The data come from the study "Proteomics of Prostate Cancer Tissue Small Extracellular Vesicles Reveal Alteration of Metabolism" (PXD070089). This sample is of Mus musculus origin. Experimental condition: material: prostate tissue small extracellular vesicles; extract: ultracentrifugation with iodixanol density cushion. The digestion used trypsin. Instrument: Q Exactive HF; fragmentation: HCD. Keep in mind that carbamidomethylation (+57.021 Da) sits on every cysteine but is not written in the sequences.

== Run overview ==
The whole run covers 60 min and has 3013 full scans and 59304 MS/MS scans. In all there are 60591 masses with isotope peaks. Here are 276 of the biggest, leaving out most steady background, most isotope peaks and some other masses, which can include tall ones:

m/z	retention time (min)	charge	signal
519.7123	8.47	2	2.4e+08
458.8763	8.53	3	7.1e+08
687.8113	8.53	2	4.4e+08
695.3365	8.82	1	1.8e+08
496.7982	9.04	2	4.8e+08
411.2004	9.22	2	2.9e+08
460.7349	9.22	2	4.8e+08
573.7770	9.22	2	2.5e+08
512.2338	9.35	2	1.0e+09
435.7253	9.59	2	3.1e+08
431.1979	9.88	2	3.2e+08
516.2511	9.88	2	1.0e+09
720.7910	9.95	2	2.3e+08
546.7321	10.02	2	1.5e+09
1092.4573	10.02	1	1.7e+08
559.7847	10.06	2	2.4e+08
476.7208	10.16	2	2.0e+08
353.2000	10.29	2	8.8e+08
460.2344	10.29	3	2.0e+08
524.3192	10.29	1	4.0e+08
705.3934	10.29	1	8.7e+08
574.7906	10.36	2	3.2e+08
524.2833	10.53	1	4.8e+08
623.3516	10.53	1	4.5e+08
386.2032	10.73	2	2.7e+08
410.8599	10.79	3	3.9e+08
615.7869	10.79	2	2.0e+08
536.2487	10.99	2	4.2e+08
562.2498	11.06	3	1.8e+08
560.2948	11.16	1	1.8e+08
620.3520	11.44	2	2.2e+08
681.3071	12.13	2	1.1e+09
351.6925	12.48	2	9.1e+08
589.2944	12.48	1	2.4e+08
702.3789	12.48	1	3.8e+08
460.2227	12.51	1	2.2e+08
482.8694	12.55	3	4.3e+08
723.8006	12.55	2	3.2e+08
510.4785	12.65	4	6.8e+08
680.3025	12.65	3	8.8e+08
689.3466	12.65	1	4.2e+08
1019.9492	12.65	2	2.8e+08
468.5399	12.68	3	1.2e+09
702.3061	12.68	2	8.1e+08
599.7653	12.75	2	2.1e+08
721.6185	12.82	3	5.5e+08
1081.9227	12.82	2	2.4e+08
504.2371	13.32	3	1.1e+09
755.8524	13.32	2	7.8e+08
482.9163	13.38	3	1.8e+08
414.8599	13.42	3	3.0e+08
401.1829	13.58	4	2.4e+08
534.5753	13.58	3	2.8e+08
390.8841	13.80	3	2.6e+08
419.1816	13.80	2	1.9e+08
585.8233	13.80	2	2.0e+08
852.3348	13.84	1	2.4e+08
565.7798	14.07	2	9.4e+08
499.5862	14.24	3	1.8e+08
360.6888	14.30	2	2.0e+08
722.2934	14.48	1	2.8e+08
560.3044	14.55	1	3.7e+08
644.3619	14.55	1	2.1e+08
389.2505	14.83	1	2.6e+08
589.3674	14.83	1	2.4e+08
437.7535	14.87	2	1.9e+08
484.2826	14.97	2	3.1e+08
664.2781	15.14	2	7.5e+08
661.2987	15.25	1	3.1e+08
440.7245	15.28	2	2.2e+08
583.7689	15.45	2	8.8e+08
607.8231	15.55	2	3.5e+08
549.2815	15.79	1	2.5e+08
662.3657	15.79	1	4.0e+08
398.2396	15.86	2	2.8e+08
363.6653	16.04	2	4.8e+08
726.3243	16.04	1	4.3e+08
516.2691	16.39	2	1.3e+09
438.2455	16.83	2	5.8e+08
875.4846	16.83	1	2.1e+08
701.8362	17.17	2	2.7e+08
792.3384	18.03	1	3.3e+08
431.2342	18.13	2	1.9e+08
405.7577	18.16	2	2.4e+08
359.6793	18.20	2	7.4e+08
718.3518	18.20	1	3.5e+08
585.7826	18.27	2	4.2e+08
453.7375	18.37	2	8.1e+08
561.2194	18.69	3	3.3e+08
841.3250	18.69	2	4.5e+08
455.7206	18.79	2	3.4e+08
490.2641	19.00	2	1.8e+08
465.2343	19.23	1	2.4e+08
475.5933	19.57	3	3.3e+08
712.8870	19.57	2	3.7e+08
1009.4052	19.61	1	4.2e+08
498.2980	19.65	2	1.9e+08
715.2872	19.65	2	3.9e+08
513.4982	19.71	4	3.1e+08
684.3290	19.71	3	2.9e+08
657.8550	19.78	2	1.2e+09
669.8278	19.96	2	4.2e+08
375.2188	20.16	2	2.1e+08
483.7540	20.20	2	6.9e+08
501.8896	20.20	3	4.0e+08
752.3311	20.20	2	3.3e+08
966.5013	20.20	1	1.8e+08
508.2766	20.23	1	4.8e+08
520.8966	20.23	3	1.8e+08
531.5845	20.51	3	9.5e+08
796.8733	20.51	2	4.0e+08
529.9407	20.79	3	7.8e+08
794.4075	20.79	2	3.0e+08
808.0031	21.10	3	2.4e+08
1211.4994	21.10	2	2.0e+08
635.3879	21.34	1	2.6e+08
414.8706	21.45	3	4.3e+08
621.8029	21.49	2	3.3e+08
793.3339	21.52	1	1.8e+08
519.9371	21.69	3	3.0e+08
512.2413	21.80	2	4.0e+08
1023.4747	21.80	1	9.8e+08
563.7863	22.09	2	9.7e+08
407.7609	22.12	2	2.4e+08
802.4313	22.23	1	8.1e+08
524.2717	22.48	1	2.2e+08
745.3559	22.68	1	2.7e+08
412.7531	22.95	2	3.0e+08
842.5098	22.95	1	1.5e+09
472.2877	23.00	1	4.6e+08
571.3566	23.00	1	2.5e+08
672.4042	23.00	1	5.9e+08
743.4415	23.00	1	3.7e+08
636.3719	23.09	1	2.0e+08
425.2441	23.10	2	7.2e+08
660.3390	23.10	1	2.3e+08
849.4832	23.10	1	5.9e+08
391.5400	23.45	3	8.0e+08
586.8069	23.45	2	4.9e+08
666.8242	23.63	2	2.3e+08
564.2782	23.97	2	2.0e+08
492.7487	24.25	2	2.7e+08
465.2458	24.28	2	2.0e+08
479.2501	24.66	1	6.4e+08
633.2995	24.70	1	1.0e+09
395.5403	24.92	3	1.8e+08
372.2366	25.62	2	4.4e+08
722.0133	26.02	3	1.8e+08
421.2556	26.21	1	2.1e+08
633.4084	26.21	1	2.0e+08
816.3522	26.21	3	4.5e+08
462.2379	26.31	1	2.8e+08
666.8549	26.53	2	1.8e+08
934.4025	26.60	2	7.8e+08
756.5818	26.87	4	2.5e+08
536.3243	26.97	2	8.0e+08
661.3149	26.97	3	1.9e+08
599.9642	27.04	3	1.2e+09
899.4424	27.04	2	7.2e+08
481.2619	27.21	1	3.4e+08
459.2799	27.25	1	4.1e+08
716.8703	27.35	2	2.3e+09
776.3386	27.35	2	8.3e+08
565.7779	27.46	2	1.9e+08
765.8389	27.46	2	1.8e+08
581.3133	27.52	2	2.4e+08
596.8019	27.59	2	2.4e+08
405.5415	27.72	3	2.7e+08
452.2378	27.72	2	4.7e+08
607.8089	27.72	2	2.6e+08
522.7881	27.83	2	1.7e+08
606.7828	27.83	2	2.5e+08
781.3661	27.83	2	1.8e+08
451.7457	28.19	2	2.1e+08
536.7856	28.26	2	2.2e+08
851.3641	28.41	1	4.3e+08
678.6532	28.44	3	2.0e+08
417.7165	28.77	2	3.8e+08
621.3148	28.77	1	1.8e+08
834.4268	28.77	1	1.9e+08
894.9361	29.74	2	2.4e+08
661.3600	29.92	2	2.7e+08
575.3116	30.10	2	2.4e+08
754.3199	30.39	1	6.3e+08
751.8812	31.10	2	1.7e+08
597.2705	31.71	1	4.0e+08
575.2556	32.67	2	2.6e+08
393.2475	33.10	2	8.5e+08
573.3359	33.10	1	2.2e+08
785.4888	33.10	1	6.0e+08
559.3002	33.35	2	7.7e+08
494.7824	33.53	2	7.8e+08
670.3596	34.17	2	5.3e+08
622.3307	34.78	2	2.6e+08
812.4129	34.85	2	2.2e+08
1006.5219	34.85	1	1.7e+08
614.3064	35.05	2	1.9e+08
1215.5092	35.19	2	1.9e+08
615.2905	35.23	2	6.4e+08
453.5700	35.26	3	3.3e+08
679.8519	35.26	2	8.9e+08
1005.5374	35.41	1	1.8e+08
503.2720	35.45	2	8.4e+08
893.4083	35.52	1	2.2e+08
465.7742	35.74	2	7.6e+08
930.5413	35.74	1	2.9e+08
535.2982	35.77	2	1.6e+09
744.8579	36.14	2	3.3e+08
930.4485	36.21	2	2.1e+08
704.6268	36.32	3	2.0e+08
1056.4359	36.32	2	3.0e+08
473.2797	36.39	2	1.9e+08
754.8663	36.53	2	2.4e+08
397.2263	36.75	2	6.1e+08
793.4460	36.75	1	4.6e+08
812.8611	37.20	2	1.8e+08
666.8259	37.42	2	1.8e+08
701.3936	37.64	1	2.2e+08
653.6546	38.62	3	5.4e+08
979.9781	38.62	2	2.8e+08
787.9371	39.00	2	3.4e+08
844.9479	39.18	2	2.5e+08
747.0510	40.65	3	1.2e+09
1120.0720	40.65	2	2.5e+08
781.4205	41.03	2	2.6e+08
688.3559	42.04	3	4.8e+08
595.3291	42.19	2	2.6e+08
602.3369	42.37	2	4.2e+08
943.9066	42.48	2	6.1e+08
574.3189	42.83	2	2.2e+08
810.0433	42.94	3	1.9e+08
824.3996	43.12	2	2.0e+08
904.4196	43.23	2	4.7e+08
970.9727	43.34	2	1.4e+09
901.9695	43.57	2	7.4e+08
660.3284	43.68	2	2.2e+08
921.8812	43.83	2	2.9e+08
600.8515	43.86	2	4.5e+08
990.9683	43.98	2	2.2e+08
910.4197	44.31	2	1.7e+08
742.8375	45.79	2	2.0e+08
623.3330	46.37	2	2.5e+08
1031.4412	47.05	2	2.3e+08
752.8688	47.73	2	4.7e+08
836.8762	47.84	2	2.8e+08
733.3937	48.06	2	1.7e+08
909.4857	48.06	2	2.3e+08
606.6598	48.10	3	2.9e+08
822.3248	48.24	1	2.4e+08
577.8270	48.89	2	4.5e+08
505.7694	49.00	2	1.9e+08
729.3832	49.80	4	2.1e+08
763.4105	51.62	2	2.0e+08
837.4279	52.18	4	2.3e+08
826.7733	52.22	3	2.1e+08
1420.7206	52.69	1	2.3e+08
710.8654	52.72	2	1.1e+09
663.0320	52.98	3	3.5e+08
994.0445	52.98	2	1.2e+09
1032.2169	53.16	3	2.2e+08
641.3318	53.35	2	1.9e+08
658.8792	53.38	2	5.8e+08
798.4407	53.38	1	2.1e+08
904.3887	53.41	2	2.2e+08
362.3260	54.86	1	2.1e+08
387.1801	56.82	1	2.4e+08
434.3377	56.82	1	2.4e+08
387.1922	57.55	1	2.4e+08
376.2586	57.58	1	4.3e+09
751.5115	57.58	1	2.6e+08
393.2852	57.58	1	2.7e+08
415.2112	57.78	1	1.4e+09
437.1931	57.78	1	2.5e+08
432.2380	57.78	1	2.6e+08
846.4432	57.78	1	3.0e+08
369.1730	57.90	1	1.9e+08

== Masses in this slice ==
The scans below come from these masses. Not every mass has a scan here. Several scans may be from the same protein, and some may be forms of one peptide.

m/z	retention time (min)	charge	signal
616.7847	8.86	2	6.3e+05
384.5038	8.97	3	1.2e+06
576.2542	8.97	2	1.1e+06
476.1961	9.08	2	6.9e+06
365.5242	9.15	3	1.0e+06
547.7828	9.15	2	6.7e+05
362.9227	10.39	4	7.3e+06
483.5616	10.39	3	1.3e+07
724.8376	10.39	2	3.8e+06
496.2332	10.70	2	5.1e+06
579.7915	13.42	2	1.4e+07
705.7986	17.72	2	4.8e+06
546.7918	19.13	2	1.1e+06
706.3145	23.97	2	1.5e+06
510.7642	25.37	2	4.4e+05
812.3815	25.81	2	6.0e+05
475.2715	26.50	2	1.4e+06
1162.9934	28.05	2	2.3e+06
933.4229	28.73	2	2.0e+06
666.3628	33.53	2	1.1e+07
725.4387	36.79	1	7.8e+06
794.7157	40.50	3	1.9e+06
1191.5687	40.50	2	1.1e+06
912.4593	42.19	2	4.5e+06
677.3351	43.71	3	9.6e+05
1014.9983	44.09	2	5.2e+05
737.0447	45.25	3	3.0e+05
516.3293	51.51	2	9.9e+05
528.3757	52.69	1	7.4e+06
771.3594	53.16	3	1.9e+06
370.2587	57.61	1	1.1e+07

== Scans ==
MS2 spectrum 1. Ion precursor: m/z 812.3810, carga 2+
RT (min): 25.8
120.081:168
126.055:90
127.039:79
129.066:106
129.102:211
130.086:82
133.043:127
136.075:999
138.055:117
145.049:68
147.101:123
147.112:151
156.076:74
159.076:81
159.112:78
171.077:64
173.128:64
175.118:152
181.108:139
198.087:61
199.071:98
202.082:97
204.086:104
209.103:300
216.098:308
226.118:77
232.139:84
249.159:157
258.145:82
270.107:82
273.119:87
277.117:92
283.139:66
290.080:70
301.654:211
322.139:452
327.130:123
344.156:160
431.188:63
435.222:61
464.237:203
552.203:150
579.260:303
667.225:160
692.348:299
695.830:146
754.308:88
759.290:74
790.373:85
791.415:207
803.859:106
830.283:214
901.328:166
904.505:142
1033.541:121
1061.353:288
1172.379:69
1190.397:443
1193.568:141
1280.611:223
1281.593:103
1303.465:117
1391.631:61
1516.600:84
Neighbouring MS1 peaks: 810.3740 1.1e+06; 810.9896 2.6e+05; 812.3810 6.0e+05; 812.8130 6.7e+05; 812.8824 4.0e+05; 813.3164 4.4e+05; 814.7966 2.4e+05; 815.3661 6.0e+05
Ion assignments:
  129.102 y1-H2O
  130.086 y1-NH3
  133.043 imm. C(cam)
  147.112 y1
  198.087 b2-H2O
  199.071 b2-NH3
  216.098 b2
  258.145 y2-H2O
  327.130 b3-NH3
  344.156 b3
  431.188 b4
  464.237 y4
  579.260 y5
  692.348 y6
  695.830 y12-H2O^2
  791.415 y7
  803.859 precursor-NH3^2
  904.505 y8
  1033.541 y9
  1193.568 y10
  1280.611 y11
  1391.631 y12-NH3
Peptide candidates:
- TNQSCELVIDSTEK, probability 99%

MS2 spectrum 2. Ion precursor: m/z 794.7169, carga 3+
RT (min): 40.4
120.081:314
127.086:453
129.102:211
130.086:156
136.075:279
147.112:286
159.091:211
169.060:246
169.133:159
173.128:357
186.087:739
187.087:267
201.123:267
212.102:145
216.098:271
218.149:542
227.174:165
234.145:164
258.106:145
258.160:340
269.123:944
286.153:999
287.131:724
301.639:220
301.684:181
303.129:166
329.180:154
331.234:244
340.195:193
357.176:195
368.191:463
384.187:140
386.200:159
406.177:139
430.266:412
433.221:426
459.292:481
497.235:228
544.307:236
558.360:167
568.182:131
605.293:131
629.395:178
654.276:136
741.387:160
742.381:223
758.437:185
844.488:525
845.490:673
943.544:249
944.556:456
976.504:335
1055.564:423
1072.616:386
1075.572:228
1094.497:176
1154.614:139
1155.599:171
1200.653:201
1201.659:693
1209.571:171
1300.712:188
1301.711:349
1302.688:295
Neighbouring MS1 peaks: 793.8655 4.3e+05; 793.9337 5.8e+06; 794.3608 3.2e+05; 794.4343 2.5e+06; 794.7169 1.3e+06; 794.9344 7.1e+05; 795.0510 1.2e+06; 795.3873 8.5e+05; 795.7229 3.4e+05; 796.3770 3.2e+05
Ion assignments:
  129.102 y1-H2O
  130.086 y1-NH3
  147.112 y1
  216.098 b2
  234.145 y2
  303.129 b3
  384.187 b4-H2O
  430.266 y4
  544.307 y5
  758.437 y7
  976.504 y9
  1075.572 y10
Peptide candidates:
- QSSVSCDQSSQLVSMTLNPVSK, probability 90%
Likely also present: GQTVEQVTNAVGALAK [z=2] - b2 186.087, y2 218.149, y3 331.234, b4 386.200, y5 459.292, y6 558.360, y7 629.395, y9 844.488, y12 1200.653

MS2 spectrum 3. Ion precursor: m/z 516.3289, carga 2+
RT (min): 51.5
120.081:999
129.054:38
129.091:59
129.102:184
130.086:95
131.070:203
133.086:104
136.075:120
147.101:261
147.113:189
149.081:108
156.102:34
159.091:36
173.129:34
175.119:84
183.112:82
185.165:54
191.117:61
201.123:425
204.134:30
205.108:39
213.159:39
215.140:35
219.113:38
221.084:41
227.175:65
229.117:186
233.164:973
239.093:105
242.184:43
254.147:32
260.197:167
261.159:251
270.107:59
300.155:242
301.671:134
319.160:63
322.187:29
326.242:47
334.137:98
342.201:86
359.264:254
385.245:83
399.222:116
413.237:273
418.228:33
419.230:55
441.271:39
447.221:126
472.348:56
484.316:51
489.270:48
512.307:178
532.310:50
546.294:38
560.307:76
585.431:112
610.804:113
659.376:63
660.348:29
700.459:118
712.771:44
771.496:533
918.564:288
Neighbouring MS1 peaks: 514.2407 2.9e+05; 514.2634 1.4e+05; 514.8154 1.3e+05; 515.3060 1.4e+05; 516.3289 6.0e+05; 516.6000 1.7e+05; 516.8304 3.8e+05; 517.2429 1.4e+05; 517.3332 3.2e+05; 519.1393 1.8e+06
Ion assignments:
  120.081 imm. F
  129.102 y1-H2O
  130.086 y1-NH3
  147.113 y1
  185.165 internal IV-CO
  191.117 internal FA-CO
  201.123 internal DL-CO
  213.159 internal IV
  219.113 internal FA
  227.175 internal LI
  229.117 internal DL
  233.164 a2
  242.184 y2-H2O
  260.197 y2
  261.159 b2
  300.155 internal ADL
  326.242 internal LIV
  334.137 internal FAD
  342.201 internal DLI
  359.264 y3
  413.237 internal ADLI
  419.230 a4
  441.271 internal DLIV
  447.221 b4
  472.348 y4
  532.310 a5
  560.307 b5
  585.431 y5
  700.459 y6
  771.496 y7
  918.564 y8
Peptide candidates:
- IFADLIVLK, probability 99%

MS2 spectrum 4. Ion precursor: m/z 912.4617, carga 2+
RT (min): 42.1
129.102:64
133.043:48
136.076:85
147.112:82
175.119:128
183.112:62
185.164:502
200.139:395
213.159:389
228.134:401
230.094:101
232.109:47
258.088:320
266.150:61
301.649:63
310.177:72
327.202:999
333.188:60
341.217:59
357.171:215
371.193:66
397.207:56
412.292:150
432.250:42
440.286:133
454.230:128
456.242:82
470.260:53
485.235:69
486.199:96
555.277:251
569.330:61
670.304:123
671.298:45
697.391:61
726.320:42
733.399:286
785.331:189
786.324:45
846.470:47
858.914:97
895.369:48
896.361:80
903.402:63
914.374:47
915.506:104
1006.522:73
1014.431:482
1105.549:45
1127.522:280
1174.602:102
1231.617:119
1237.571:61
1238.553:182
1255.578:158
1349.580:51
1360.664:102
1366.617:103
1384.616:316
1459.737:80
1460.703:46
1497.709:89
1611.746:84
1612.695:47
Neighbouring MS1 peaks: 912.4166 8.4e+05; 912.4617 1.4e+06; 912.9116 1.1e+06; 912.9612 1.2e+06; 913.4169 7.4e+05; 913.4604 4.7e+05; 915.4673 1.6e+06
Ion assignments:
  129.102 y1-H2O
  136.076 imm. Y
  147.112 y1
  185.164 a2
  200.139 internal IN-CO
  213.159 b2
  228.134 internal IN
  310.177 y2
  327.202 b3
  341.217 internal INI
  371.193 internal IEQ
  397.207 y3
  412.292 a4
  440.286 b4
  454.230 y4
  470.260 internal INIE
  485.235 internal NIEQ
  555.277 y5
  569.330 b5
  670.304 y6
  697.391 b6
  785.331 y7
  895.369 y8-H2O
  896.361 y8-NH3
  1014.431 y9
  1127.522 y10
  1237.571 y11-H2O
  1238.553 y11-NH3
  1255.578 y11
  1366.617 y12-H2O
  1384.616 y12
  1497.709 y13
  1611.746 y14
Peptide candidates:
- VINIEQLTQDDTGSYK, probability 90%

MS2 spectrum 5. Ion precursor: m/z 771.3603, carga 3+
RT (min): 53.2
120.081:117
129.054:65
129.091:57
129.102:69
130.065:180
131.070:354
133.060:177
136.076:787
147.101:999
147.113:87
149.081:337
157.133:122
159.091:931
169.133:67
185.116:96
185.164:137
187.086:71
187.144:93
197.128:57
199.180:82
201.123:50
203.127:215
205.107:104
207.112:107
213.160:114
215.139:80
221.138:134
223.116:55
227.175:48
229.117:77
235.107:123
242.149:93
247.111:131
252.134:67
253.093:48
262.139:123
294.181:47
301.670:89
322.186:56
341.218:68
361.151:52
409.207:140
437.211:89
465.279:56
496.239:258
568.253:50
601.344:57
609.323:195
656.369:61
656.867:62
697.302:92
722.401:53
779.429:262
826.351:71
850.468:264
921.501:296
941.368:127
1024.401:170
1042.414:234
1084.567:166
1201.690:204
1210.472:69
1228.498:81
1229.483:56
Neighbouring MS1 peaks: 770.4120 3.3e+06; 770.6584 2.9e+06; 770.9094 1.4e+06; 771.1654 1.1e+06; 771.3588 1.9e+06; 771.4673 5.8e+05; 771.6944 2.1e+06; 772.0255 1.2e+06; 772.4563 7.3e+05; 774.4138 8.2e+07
Ion assignments:
  120.081 imm. F
  129.102 y1-H2O
  136.076 imm. Y
  147.113 y1
  157.133 a2
  159.091 imm. W
  199.180 internal IL-CO
  201.123 internal LS
  205.107 y3^2
  207.112 internal YA-CO
  227.175 internal IL
  235.107 internal YA
  242.149 internal AGI
  253.093 internal HD
  262.139 y2
  322.186 b3
  409.207 y3
  437.211 b4
  496.239 y4
  568.253 b5
  609.323 y5
  697.302 b6
  722.401 y6
  779.429 y7
  850.468 y8
  921.501 y9
  941.368 b8
  1024.401 b9-H2O
  1042.414 b9
  1084.567 y10
  1210.472 b10-H2O
  1228.498 b10
Peptide candidates:
- AIHDMEEDTWYAAGILSFDK, probability 99%

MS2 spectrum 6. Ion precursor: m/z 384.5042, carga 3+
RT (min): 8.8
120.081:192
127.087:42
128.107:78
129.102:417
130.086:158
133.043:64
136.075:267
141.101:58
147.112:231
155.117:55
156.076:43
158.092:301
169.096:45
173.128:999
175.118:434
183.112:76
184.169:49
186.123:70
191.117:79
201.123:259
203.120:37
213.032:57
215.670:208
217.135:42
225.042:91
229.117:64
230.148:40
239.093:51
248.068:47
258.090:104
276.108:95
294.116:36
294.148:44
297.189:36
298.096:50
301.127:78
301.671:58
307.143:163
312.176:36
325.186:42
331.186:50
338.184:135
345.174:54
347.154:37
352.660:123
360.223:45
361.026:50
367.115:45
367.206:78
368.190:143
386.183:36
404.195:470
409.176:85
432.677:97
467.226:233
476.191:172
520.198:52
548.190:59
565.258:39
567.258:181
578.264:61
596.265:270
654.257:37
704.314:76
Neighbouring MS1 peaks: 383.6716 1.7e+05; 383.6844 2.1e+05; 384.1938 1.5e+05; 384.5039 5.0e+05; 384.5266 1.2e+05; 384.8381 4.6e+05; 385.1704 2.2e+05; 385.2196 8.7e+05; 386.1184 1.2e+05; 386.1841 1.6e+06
Ion assignments:
  129.102 y1-H2O
  130.086 y1-NH3
  133.043 imm. C(cam)
  136.075 imm. Y
  147.112 y1
  173.128 a2
  183.112 b2-H2O
  201.123 b2
  248.068 internal SC
  258.090 internal PC
  298.096 internal CH
  301.127 internal HY
  307.143 y2
  352.660 y5^2
  386.183 y3-H2O
  404.195 y3
  432.677 y6^2
  476.191 y7^2
  548.190 internal SCHY
  567.258 y4
  704.314 y5
Peptide candidates:
- TVSCHYPCK, probability 99%

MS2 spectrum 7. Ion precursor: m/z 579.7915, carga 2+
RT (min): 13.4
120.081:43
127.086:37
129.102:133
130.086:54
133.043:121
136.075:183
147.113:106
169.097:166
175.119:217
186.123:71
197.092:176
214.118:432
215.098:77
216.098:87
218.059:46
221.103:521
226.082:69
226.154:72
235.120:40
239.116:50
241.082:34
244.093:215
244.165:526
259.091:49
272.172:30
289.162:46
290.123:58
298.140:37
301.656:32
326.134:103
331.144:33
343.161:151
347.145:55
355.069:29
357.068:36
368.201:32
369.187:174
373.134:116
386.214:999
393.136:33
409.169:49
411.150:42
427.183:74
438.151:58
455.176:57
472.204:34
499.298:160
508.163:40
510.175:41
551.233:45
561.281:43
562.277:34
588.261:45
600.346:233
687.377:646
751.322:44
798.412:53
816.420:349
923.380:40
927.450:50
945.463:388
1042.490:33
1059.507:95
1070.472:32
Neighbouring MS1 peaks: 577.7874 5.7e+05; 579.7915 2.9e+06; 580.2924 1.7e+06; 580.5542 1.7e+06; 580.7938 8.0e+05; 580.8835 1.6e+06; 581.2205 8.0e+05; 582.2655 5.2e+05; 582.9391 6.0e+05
Ion assignments:
  175.119 y1
  186.123 a2
  197.092 b2-NH3
  214.118 b2
  216.098 internal NE-CO
  226.082 internal NE-H2O
  241.082 internal EE-H2O
  244.093 internal NE
  259.091 internal EE
  289.162 y2
  326.134 b3-NH3
  343.161 b3
  368.201 y3-H2O
  369.187 y3-NH3
  373.134 internal NEE
  386.214 y3
  455.176 b4-NH3
  472.204 b4
  499.298 y4
  600.346 y5
  687.377 y6
  798.412 y7-H2O
  816.420 y7
  927.450 y8-H2O
  945.463 y8
  1059.507 y9
Peptide candidates:
- VNEESTIPNR, probability 99%

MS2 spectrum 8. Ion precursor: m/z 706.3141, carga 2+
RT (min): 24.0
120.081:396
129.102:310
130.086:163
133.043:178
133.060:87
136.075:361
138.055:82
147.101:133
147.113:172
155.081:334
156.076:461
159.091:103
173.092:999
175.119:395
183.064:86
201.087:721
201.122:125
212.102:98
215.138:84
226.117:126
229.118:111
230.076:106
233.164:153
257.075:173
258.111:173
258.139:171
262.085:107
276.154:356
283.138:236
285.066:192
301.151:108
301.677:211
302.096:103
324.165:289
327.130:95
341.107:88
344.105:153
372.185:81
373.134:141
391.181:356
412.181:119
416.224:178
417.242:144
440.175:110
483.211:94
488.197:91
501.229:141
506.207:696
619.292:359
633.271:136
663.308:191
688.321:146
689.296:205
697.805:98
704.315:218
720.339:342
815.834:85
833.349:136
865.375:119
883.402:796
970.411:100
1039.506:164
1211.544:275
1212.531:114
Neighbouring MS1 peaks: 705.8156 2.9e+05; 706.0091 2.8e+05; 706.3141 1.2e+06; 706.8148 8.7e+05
Ion assignments:
  129.102 y1-H2O
  130.086 y1-NH3
  136.075 imm. Y
  147.113 y1
  173.092 a2
  201.087 b2
  201.122 internal LN[+0.9840]-CO
  215.138 internal TL
  229.118 internal LN[+0.9840]
  230.076 internal GDG
  258.111 b3
  276.154 y2
  302.096 internal EGD
  373.134 b4
  391.181 y3
  488.197 y4-H2O
  506.207 y4
  619.292 y5
  697.805 precursor-NH3^2
  720.339 y6
  883.402 y7
  1211.544 y11
Peptide candidates:
- AEGDGVYTLN[+0.9840]DEK, probability 99%

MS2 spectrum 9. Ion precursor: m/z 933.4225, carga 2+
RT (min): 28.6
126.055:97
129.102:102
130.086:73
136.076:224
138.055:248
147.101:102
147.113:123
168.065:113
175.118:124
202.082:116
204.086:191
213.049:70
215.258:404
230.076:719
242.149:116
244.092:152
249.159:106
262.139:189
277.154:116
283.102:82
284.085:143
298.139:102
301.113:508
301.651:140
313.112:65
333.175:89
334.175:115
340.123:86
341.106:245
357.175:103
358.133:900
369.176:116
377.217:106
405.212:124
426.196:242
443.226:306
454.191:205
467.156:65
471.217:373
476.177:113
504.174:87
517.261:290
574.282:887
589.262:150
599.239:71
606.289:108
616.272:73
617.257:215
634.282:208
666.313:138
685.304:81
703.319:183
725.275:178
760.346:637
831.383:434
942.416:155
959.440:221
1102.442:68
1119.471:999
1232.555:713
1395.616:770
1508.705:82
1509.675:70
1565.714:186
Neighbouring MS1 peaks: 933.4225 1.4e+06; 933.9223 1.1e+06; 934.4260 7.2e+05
Ion assignments:
  129.102 y1-H2O
  130.086 y1-NH3
  136.076 imm. Y
  147.113 y1
  202.082 a2
  213.049 b2-NH3
  230.076 b2
  242.149 internal AGL
  244.092 internal DAG
  249.159 internal LY-CO
  262.139 y2
  277.154 internal LY
  283.102 b3-H2O
  284.085 b3-NH3
  301.113 b3
  333.175 y3
  334.175 internal GLY
  340.123 b4-H2O
  341.106 b4-NH3
  357.175 internal DAGL
  358.133 b4
  405.212 internal AGLY
  443.226 a5
  454.191 b5-NH3
  471.217 b5
  517.261 y5
  574.282 y6
  606.289 a6
  616.272 b6-H2O
  617.257 b6-NH3
  634.282 b6
  703.319 y7
  760.346 y8
  831.383 y9
  942.416 y10-NH3
  959.440 y10
  1102.442 y11-NH3
  1119.471 y11
  1232.555 y12
  1395.616 y13
  1508.705 y14
  1565.714 y15
Peptide candidates:
- NDAGLYICQAGEGPSADK, probability 99%

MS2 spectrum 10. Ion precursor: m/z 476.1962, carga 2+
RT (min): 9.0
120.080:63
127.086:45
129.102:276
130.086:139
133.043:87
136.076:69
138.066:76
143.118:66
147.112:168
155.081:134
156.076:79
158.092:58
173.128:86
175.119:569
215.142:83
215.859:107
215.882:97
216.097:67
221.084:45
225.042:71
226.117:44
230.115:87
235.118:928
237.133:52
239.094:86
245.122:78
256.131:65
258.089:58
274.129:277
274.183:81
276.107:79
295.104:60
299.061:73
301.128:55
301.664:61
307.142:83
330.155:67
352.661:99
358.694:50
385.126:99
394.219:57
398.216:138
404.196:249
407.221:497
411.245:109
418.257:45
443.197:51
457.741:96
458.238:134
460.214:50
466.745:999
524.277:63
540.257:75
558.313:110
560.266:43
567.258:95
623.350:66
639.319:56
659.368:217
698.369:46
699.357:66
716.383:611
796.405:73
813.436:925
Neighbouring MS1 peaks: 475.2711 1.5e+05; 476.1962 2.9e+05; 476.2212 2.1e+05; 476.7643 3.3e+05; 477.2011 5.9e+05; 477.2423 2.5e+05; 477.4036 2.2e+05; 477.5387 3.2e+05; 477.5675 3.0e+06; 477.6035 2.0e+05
Compared with scan 6, this peptide measures about 200.11 Da lighter. Recurring here: scan 6's y1, y2, y3, y4 and y5^2.
Ion assignments:
  129.102 y1-H2O
  130.086 y1-NH3
  133.043 imm. C(cam)
  136.076 imm. Y
  147.112 y1
  307.142 y2
  352.661 y5^2
  385.126 b3
  404.196 y3
  567.258 y4
Peptide candidates:
- SCHYPCK, probability 85%

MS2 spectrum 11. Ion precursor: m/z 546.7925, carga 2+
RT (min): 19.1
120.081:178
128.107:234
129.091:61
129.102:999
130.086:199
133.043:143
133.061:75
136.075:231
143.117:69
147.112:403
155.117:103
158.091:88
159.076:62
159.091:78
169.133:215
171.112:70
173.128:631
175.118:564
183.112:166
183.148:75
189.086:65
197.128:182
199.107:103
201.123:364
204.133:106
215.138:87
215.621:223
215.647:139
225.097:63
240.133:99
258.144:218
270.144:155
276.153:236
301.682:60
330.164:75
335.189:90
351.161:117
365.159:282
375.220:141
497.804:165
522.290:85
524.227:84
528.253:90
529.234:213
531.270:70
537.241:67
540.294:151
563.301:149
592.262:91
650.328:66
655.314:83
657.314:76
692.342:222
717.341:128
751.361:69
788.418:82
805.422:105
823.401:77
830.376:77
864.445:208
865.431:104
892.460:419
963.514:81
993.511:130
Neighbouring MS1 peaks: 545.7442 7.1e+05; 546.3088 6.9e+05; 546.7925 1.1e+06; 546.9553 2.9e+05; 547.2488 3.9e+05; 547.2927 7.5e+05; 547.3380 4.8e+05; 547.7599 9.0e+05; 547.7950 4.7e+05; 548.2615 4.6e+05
Ion assignments:
  129.102 y1-H2O
  130.086 y1-NH3
  147.112 y1
  173.128 a2
  183.112 b2-H2O
  201.123 b2
  258.144 y2-H2O
  270.144 b3-H2O
  276.153 y2
  330.164 internal SLE
  375.220 y3
  563.301 y5
  692.342 y6
  805.422 y7
  892.460 y8
  993.511 y9
Peptide candidates:
- VTSLESTVEK, probability 99%

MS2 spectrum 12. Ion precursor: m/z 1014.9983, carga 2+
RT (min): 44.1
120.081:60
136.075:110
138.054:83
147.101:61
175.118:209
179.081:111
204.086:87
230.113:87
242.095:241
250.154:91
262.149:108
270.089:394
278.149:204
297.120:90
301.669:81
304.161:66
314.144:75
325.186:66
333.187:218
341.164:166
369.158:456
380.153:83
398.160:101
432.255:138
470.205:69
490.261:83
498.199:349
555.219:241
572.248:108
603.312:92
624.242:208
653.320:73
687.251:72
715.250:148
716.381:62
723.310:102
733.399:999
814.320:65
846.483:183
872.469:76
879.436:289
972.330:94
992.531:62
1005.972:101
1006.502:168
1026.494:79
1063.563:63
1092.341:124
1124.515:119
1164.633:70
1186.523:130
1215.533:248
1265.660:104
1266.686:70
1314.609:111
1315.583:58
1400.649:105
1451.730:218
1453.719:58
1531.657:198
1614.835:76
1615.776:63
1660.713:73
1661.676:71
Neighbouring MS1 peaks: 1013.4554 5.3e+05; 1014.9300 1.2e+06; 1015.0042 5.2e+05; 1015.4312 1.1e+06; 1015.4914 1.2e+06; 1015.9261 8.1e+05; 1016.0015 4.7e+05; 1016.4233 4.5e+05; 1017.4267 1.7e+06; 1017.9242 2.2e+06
Ion assignments:
  136.075 imm. Y
  175.118 y1
  297.120 b3-NH3
  304.161 y2
  314.144 b3
  398.160 b4-NH3
  603.312 y5
  716.381 y6
  879.436 y7
  992.531 y8
  1005.972 precursor-H2O^2
  1006.502 precursor-NH3^2
  1063.563 y9
  1164.633 y10
  1265.660 y11
  1451.730 y13
Peptide candidates:
- QGQTYGETTAIYIAVEER, probability 99%

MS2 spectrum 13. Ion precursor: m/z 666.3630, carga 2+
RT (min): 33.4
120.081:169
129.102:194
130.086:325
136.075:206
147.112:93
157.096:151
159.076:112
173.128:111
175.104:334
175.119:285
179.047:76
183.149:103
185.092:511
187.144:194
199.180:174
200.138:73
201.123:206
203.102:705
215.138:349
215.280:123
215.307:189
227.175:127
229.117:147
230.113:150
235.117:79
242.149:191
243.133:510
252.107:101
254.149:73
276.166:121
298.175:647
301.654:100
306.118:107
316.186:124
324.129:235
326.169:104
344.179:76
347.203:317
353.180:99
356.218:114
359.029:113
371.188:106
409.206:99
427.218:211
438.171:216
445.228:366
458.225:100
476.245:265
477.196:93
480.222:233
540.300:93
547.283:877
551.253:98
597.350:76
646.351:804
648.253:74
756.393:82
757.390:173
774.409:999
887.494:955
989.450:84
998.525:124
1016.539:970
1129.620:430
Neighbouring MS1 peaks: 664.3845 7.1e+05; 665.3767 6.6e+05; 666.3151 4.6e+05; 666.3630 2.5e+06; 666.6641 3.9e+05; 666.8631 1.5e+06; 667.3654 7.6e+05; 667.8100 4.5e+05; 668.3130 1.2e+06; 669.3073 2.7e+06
Ion assignments:
  175.119 y1
  185.092 b2-H2O
  187.144 internal TI-CO
  203.102 b2
  215.138 internal TI
  242.149 internal LQ
  243.133 internal IE
  276.166 y2
  298.175 b3-H2O
  316.186 b3
  326.169 internal TIE-H2O
  344.179 internal TIE
  347.203 y3
  356.218 internal IEL
  427.218 b4-H2O
  445.228 b4
  476.245 y4
  540.300 b5-H2O
  547.283 y5
  646.351 y6
  756.393 y7-H2O
  757.390 y7-NH3
  774.409 y7
  887.494 y8
  998.525 y9-H2O
  1016.539 y9
  1129.620 y10
Peptide candidates:
- TTIELQVAEATR, probability 99%

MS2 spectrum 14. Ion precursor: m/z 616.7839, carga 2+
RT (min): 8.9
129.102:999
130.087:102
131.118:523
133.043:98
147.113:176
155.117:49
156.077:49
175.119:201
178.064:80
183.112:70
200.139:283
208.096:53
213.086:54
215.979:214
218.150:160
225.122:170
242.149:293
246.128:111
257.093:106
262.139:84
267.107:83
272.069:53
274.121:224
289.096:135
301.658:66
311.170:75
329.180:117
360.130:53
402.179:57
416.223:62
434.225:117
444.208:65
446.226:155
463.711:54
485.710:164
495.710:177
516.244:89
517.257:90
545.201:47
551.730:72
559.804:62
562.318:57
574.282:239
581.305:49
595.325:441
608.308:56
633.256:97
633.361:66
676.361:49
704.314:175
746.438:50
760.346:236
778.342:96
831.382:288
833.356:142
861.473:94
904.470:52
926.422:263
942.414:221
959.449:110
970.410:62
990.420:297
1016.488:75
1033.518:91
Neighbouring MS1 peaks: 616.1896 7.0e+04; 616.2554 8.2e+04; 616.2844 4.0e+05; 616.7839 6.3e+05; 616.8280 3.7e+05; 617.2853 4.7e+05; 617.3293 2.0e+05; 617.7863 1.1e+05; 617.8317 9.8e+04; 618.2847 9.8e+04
Against scan 9, this peptide measures about 633.28 Da lighter. Shared peaks include scan 9's y1, y2, y5, y6, y8, y9 and y10.
Ion assignments:
  129.102 y1-H2O
  130.087 y1-NH3
  133.043 imm. C(cam)
  147.113 y1
  246.128 a2
  262.139 y2
  274.121 b2
  360.130 internal CQA
  402.179 b3
  517.257 y5
  551.730 y11-NH3^2
  574.282 y6
  760.346 y8
  831.382 y9
  942.414 y10-NH3
  959.449 y10
Peptide candidates:
- ICQAGEGPSADK, probability 99%

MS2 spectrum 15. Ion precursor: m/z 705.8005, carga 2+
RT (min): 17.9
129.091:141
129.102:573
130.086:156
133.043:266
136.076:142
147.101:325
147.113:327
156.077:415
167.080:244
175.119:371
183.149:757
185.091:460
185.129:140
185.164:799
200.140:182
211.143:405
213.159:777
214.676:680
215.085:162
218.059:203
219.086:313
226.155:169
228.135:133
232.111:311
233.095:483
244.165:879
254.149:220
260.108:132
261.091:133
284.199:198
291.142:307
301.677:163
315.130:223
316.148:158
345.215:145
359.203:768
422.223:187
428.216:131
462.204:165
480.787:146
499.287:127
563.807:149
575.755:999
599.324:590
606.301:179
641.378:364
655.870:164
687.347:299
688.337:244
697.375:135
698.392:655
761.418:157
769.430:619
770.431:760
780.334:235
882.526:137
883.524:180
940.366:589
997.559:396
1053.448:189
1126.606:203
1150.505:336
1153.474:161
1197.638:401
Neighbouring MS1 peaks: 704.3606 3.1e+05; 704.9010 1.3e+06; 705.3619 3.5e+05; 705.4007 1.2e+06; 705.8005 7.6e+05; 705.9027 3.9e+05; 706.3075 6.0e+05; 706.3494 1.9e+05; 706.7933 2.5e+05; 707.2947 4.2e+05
Ion assignments:
  129.102 y1-H2O
  130.086 y1-NH3
  133.043 imm. C(cam)
  147.113 y1
  233.095 a2
  261.091 b2
  422.223 y4
  575.755 y10^2
  780.334 y7
  940.366 y8
  1053.448 y9
  1150.505 y10
Peptide candidates:
- EMPLCDQDSTSK, probability 99%

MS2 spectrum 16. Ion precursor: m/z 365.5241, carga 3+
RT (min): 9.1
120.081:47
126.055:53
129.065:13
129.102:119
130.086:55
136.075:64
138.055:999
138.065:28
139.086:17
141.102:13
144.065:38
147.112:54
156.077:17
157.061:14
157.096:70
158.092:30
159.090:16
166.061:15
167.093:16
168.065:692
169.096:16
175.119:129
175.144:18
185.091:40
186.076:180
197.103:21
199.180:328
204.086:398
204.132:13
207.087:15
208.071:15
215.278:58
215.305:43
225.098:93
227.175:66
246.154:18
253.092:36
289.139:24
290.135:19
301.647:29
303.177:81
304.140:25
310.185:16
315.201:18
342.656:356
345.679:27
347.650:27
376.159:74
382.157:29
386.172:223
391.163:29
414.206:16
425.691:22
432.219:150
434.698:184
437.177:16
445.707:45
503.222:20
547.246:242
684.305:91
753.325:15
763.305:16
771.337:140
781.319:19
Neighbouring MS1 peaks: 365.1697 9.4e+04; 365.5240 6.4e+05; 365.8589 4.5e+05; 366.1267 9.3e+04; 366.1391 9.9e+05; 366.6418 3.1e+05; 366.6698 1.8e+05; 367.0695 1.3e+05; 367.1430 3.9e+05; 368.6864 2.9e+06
Ion assignments:
  158.092 y1-NH3
  175.119 y1
  199.180 a2
  227.175 b2
  246.154 y2
  290.135 y8^3
  303.177 y3
  342.656 y6^2
  386.172 y7^2
  414.206 y4-H2O
  425.691 y8-H2O^2
  432.219 y4
  434.698 y8^2
  437.177 internal PSHD
  547.246 y5
  684.305 y6
  753.325 y7-H2O
  771.337 y7
Peptide candidates:
- ILPSHDEGAR, probability 99%

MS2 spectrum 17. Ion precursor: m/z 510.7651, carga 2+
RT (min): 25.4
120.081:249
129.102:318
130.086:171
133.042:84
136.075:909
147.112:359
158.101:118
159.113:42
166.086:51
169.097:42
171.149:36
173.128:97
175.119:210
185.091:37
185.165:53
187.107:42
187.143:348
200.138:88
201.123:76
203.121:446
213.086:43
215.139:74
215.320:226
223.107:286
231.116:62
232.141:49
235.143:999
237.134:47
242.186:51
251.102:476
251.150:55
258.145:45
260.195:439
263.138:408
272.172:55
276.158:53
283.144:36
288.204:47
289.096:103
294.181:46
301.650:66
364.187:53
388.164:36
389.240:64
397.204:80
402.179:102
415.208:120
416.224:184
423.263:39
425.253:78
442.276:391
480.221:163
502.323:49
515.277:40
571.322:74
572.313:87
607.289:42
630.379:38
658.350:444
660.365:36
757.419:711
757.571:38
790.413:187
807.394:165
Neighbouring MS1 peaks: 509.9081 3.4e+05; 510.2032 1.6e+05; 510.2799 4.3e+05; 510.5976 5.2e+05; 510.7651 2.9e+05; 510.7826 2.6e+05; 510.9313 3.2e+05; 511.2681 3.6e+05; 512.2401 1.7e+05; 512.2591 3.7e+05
Ion assignments:
  129.102 y1-H2O
  130.086 y1-NH3
  133.042 imm. C(cam)
  147.112 y1
  203.121 a2
  231.116 b2
  258.145 y2-H2O
  276.158 y2
  389.240 y3
  502.323 y4
  630.379 y5
  790.413 y6
Peptide candidates:
- MVCQILEK, probability 90%

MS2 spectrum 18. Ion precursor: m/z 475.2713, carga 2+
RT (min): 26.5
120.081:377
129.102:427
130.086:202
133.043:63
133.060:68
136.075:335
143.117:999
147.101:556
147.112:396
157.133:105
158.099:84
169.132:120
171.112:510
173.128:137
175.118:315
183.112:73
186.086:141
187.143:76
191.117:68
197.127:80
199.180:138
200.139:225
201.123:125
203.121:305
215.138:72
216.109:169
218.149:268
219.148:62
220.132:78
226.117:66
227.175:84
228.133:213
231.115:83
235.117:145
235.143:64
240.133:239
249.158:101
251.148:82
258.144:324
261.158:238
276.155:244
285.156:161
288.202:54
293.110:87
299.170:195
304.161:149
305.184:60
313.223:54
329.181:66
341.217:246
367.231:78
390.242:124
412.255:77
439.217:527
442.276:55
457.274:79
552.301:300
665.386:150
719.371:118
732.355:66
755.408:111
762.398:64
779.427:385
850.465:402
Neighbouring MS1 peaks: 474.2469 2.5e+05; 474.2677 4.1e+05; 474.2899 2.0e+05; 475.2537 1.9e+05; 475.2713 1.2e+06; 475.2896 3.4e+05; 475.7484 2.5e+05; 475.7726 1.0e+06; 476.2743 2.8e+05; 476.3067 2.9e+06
Ion assignments:
  129.102 y1-H2O
  130.086 y1-NH3
  136.075 imm. Y
  143.117 a2
  147.112 y1
  171.112 b2
  186.086 internal AN
  199.180 internal LL-CO
  200.139 internal NL-CO
  227.175 internal LL
  228.133 internal NL
  258.144 y2-H2O
  276.155 y2
  285.156 b3
  293.110 internal YE
  299.170 internal ANL
  341.217 internal NLL
  412.255 internal ANLL
  439.217 y3
  552.301 y4
  665.386 y5
  762.398 y6-NH3
  779.427 y6
  850.465 y7
Peptide candidates:
- VANLLYEK, probability 99%

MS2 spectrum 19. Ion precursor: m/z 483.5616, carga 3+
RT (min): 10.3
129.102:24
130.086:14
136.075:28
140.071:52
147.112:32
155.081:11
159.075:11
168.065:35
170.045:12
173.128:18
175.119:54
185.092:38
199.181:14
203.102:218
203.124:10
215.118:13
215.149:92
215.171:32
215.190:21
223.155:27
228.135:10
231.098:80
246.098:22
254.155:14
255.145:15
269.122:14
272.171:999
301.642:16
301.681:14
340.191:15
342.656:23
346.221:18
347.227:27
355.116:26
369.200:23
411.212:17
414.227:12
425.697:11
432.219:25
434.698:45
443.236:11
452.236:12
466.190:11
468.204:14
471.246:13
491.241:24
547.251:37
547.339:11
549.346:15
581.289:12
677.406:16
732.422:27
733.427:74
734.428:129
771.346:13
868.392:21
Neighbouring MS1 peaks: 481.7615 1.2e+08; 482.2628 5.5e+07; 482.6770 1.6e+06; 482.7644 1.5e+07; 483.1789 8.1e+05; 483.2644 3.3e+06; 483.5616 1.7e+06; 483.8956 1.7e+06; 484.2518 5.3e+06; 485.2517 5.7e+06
Relative to scan 16, this peptide measures about 354.11 Da heavier. Recurring here: scan 16's y1, y4, y5, y6^2, y7 and y8^2. Shifted by that mass: scan 16's b2 to 581.289 (b5 here).
Ion assignments:
  175.119 y1
  342.656 y6^2
  355.116 b3
  411.212 y11^3
  425.697 y8-H2O^2
  432.219 y4
  434.698 y8^2
  468.204 b4
  491.241 y9^2
  547.251 y5
  581.289 b5
  771.346 y7
  868.392 y8
Peptide candidates:
- GCHILPSHDEGAR, probability 90%

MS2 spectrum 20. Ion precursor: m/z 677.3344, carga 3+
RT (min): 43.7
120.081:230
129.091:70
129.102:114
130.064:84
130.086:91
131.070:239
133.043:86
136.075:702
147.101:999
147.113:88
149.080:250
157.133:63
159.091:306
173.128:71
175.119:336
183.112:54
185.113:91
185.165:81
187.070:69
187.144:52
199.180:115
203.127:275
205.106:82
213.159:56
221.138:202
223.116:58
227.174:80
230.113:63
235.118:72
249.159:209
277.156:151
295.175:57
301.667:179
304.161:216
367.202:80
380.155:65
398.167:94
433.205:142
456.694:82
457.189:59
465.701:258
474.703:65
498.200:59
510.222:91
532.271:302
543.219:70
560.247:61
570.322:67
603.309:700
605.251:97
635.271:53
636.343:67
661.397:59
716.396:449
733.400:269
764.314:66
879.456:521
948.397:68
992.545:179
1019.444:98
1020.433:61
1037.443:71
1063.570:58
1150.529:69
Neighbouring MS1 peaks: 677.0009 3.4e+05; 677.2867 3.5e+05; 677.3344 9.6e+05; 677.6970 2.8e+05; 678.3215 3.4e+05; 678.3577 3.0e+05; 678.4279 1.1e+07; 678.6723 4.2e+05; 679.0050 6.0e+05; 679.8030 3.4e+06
Ion assignments:
  136.075 imm. Y
  175.119 y1
  187.070 internal GE
  230.113 internal QT
  249.159 internal IY-CO
  277.156 internal IY
  304.161 y2
  398.167 b4-NH3
  433.205 y3
  532.271 y4
  560.247 b5-H2O
  603.309 y5
  635.271 b6
  716.396 y6
  764.314 b7
  879.456 y7
  948.397 b9-H2O
  992.545 y8
  1019.444 b10-H2O
  1020.433 b10-NH3
  1037.443 b10
  1063.570 y9
  1150.529 b11
Peptide candidates:
- QGQTYGETTAIYIAVEER selected as M+1, probability 99%

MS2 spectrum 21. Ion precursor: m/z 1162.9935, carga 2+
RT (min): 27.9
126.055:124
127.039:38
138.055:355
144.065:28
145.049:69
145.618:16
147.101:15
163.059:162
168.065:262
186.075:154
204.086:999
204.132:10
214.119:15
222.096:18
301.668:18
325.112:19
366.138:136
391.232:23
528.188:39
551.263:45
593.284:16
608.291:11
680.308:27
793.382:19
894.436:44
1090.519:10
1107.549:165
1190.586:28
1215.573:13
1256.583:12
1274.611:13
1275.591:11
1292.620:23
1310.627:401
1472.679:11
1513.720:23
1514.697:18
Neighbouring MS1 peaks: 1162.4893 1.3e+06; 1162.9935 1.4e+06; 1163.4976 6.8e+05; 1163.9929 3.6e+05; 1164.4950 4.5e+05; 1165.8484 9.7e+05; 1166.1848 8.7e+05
Ion assignments:
  138.055 HexNAc fragment oxonium
  144.065 HexNAc fragment oxonium
  168.065 HexNAc-2H2O oxonium
  186.075 HexNAc-H2O oxonium
  204.086 HexNAc oxonium
  214.119 b2
  366.138 HexHexNAc oxonium
  391.232 y3
  528.188 Hex2HexNAc oxonium
  551.263 y4
  680.308 y5
  793.382 y6
  894.436 y7
  1107.549 Y0
  1310.627 Y1
  1513.720 Y2
Peptide candidates:
- N[+1216.4229]VTIECPFK selected as M+1, probability 90%

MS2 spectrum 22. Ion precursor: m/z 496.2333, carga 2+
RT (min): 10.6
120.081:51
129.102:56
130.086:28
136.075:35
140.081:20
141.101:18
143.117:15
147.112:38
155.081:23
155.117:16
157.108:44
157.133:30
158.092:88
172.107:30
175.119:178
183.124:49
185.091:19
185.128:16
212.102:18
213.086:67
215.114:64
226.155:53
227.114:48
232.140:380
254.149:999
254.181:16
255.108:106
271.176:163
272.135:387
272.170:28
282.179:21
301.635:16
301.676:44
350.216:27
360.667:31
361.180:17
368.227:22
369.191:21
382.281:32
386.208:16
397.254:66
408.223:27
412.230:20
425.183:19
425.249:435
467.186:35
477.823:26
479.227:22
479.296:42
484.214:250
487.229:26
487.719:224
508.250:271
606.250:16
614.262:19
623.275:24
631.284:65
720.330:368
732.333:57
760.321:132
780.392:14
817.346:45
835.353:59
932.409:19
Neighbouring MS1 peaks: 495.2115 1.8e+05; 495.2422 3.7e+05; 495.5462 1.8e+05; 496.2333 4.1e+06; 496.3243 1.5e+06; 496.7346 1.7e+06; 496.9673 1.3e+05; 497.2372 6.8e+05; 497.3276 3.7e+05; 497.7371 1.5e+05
Ion assignments:
  120.081 imm. F
  157.108 y1-H2O
  158.092 y1-NH3
  175.119 y1
  185.091 internal DP-CO
  213.086 internal DP
  215.114 y2-NH3
  232.140 y2
  255.108 b2-NH3
  272.135 b2
  360.667 y6^2
  361.180 y3
  369.191 b3
  467.186 b4-NH3
  484.214 b4
  487.229 precursor-H2O^2
  487.719 precursor-NH3^2
  508.250 y4
  606.250 y5-NH3
  614.262 b5-NH3
  623.275 y5
  631.284 b5
  720.330 y6
  732.333 a6
  760.321 b6
  817.346 b7
  835.353 y7
Peptide candidates:
- RDPDFEGR, probability 99%

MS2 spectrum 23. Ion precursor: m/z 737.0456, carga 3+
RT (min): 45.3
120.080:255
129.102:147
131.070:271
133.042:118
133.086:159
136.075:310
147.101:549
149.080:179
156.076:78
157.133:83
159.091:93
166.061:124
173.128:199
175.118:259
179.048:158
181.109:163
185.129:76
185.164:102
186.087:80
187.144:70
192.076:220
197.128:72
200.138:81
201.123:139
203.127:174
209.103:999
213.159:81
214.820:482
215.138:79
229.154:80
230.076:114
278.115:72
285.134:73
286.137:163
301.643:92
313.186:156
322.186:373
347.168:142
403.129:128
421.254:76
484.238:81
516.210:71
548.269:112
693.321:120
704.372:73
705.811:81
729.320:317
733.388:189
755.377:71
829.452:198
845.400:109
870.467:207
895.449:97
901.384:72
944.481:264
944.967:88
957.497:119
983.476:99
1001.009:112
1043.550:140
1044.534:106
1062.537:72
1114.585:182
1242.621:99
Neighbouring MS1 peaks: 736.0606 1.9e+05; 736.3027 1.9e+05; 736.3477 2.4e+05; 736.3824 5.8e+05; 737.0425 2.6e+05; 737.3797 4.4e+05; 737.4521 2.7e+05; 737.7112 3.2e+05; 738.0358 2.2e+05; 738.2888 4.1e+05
Ion assignments:
  120.080 imm. F
  175.118 y1
  181.109 a2
  209.103 b2
  286.137 internal AVD
  322.186 b3
  421.254 b4
  484.238 b8^2
  548.269 b9^2
  755.377 y13-NH3^2
  829.452 y7
  895.449 b16-H2O^2
  944.481 y8
  944.967 b17-H2O^2
  1001.009 y17^2
  1043.550 y9
  1114.585 y10
  1242.621 y11
Peptide candidates:
- AHLVFDFHQAVDGLQEVQR, probability 99%

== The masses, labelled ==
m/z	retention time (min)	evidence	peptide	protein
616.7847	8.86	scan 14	ICQAGEGPSADK	Pigr
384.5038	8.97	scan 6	TVSCHYPCK	Pigr
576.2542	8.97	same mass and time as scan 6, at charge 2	TVSCHYPCK	Pigr
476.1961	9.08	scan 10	SCHYPCK	Pigr
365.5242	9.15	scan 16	ILPSHDEGAR	Pigr
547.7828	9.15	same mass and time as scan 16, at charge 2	ILPSHDEGAR	Pigr
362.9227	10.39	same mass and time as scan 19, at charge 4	GCHILPSHDEGAR	Pigr
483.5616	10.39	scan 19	GCHILPSHDEGAR	Pigr
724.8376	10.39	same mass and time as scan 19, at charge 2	GCHILPSHDEGAR	Pigr
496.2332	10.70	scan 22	RDPDFEGR	Pigr
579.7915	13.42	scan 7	VNEESTIPNR	Pigr
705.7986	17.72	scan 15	EMPLCDQDSTSK	Sypl2
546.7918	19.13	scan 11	VTSLESTVEK	Clec10a
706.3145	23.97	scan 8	AEGDGVYTLN[+0.9840]DEK	Hp
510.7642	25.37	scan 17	MVCQILEK	Ppt1
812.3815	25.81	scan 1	TNQSCELVIDSTEK	Pigr
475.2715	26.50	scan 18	VANLLYEK	Psmb3
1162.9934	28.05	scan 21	N[+1216.4229]VTIECPFK selected as M+1	Pigr
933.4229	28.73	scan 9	NDAGLYICQAGEGPSADK	Pigr
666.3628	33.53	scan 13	TTIELQVAEATR	Pigr
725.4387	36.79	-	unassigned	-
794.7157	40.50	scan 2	QSSVSCDQSSQLVSMTLNPVSK	Pigr
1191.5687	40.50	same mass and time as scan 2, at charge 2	QSSVSCDQSSQLVSMTLNPVSK	Pigr
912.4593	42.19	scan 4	VINIEQLTQDDTGSYK	Pigr
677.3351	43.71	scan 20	QGQTYGETTAIYIAVEER selected as M+1	Pigr
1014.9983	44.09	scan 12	QGQTYGETTAIYIAVEER	Pigr
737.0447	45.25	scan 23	AHLVFDFHQAVDGLQEVQR	Adss1
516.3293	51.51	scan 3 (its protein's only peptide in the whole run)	IFADLIVLK	Orm2 (rests on one peptide)
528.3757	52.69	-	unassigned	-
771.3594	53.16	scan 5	AIHDMEEDTWYAAGILSFDK	Hp
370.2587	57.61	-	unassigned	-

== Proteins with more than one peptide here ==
- Scans 1, 2, 4, 6, 7, 9, 10, 12, 13, 14, 16, 19, 20, 21 and 22: 14 peptides of Polymeric immunoglobulin receptor (Pigr, O70570). These scans cover residues 94-109, 147-155, 169-182, 213-230, 288-295, 345-354, 450-461, 481-489, 504-538 and 550-567 of its 771 residues.
- Scans 5 and 8: 2 peptides of Haptoglobin (Hp, Q61646). These scans cover residues 60-72 and 301-320 of its 347 residues.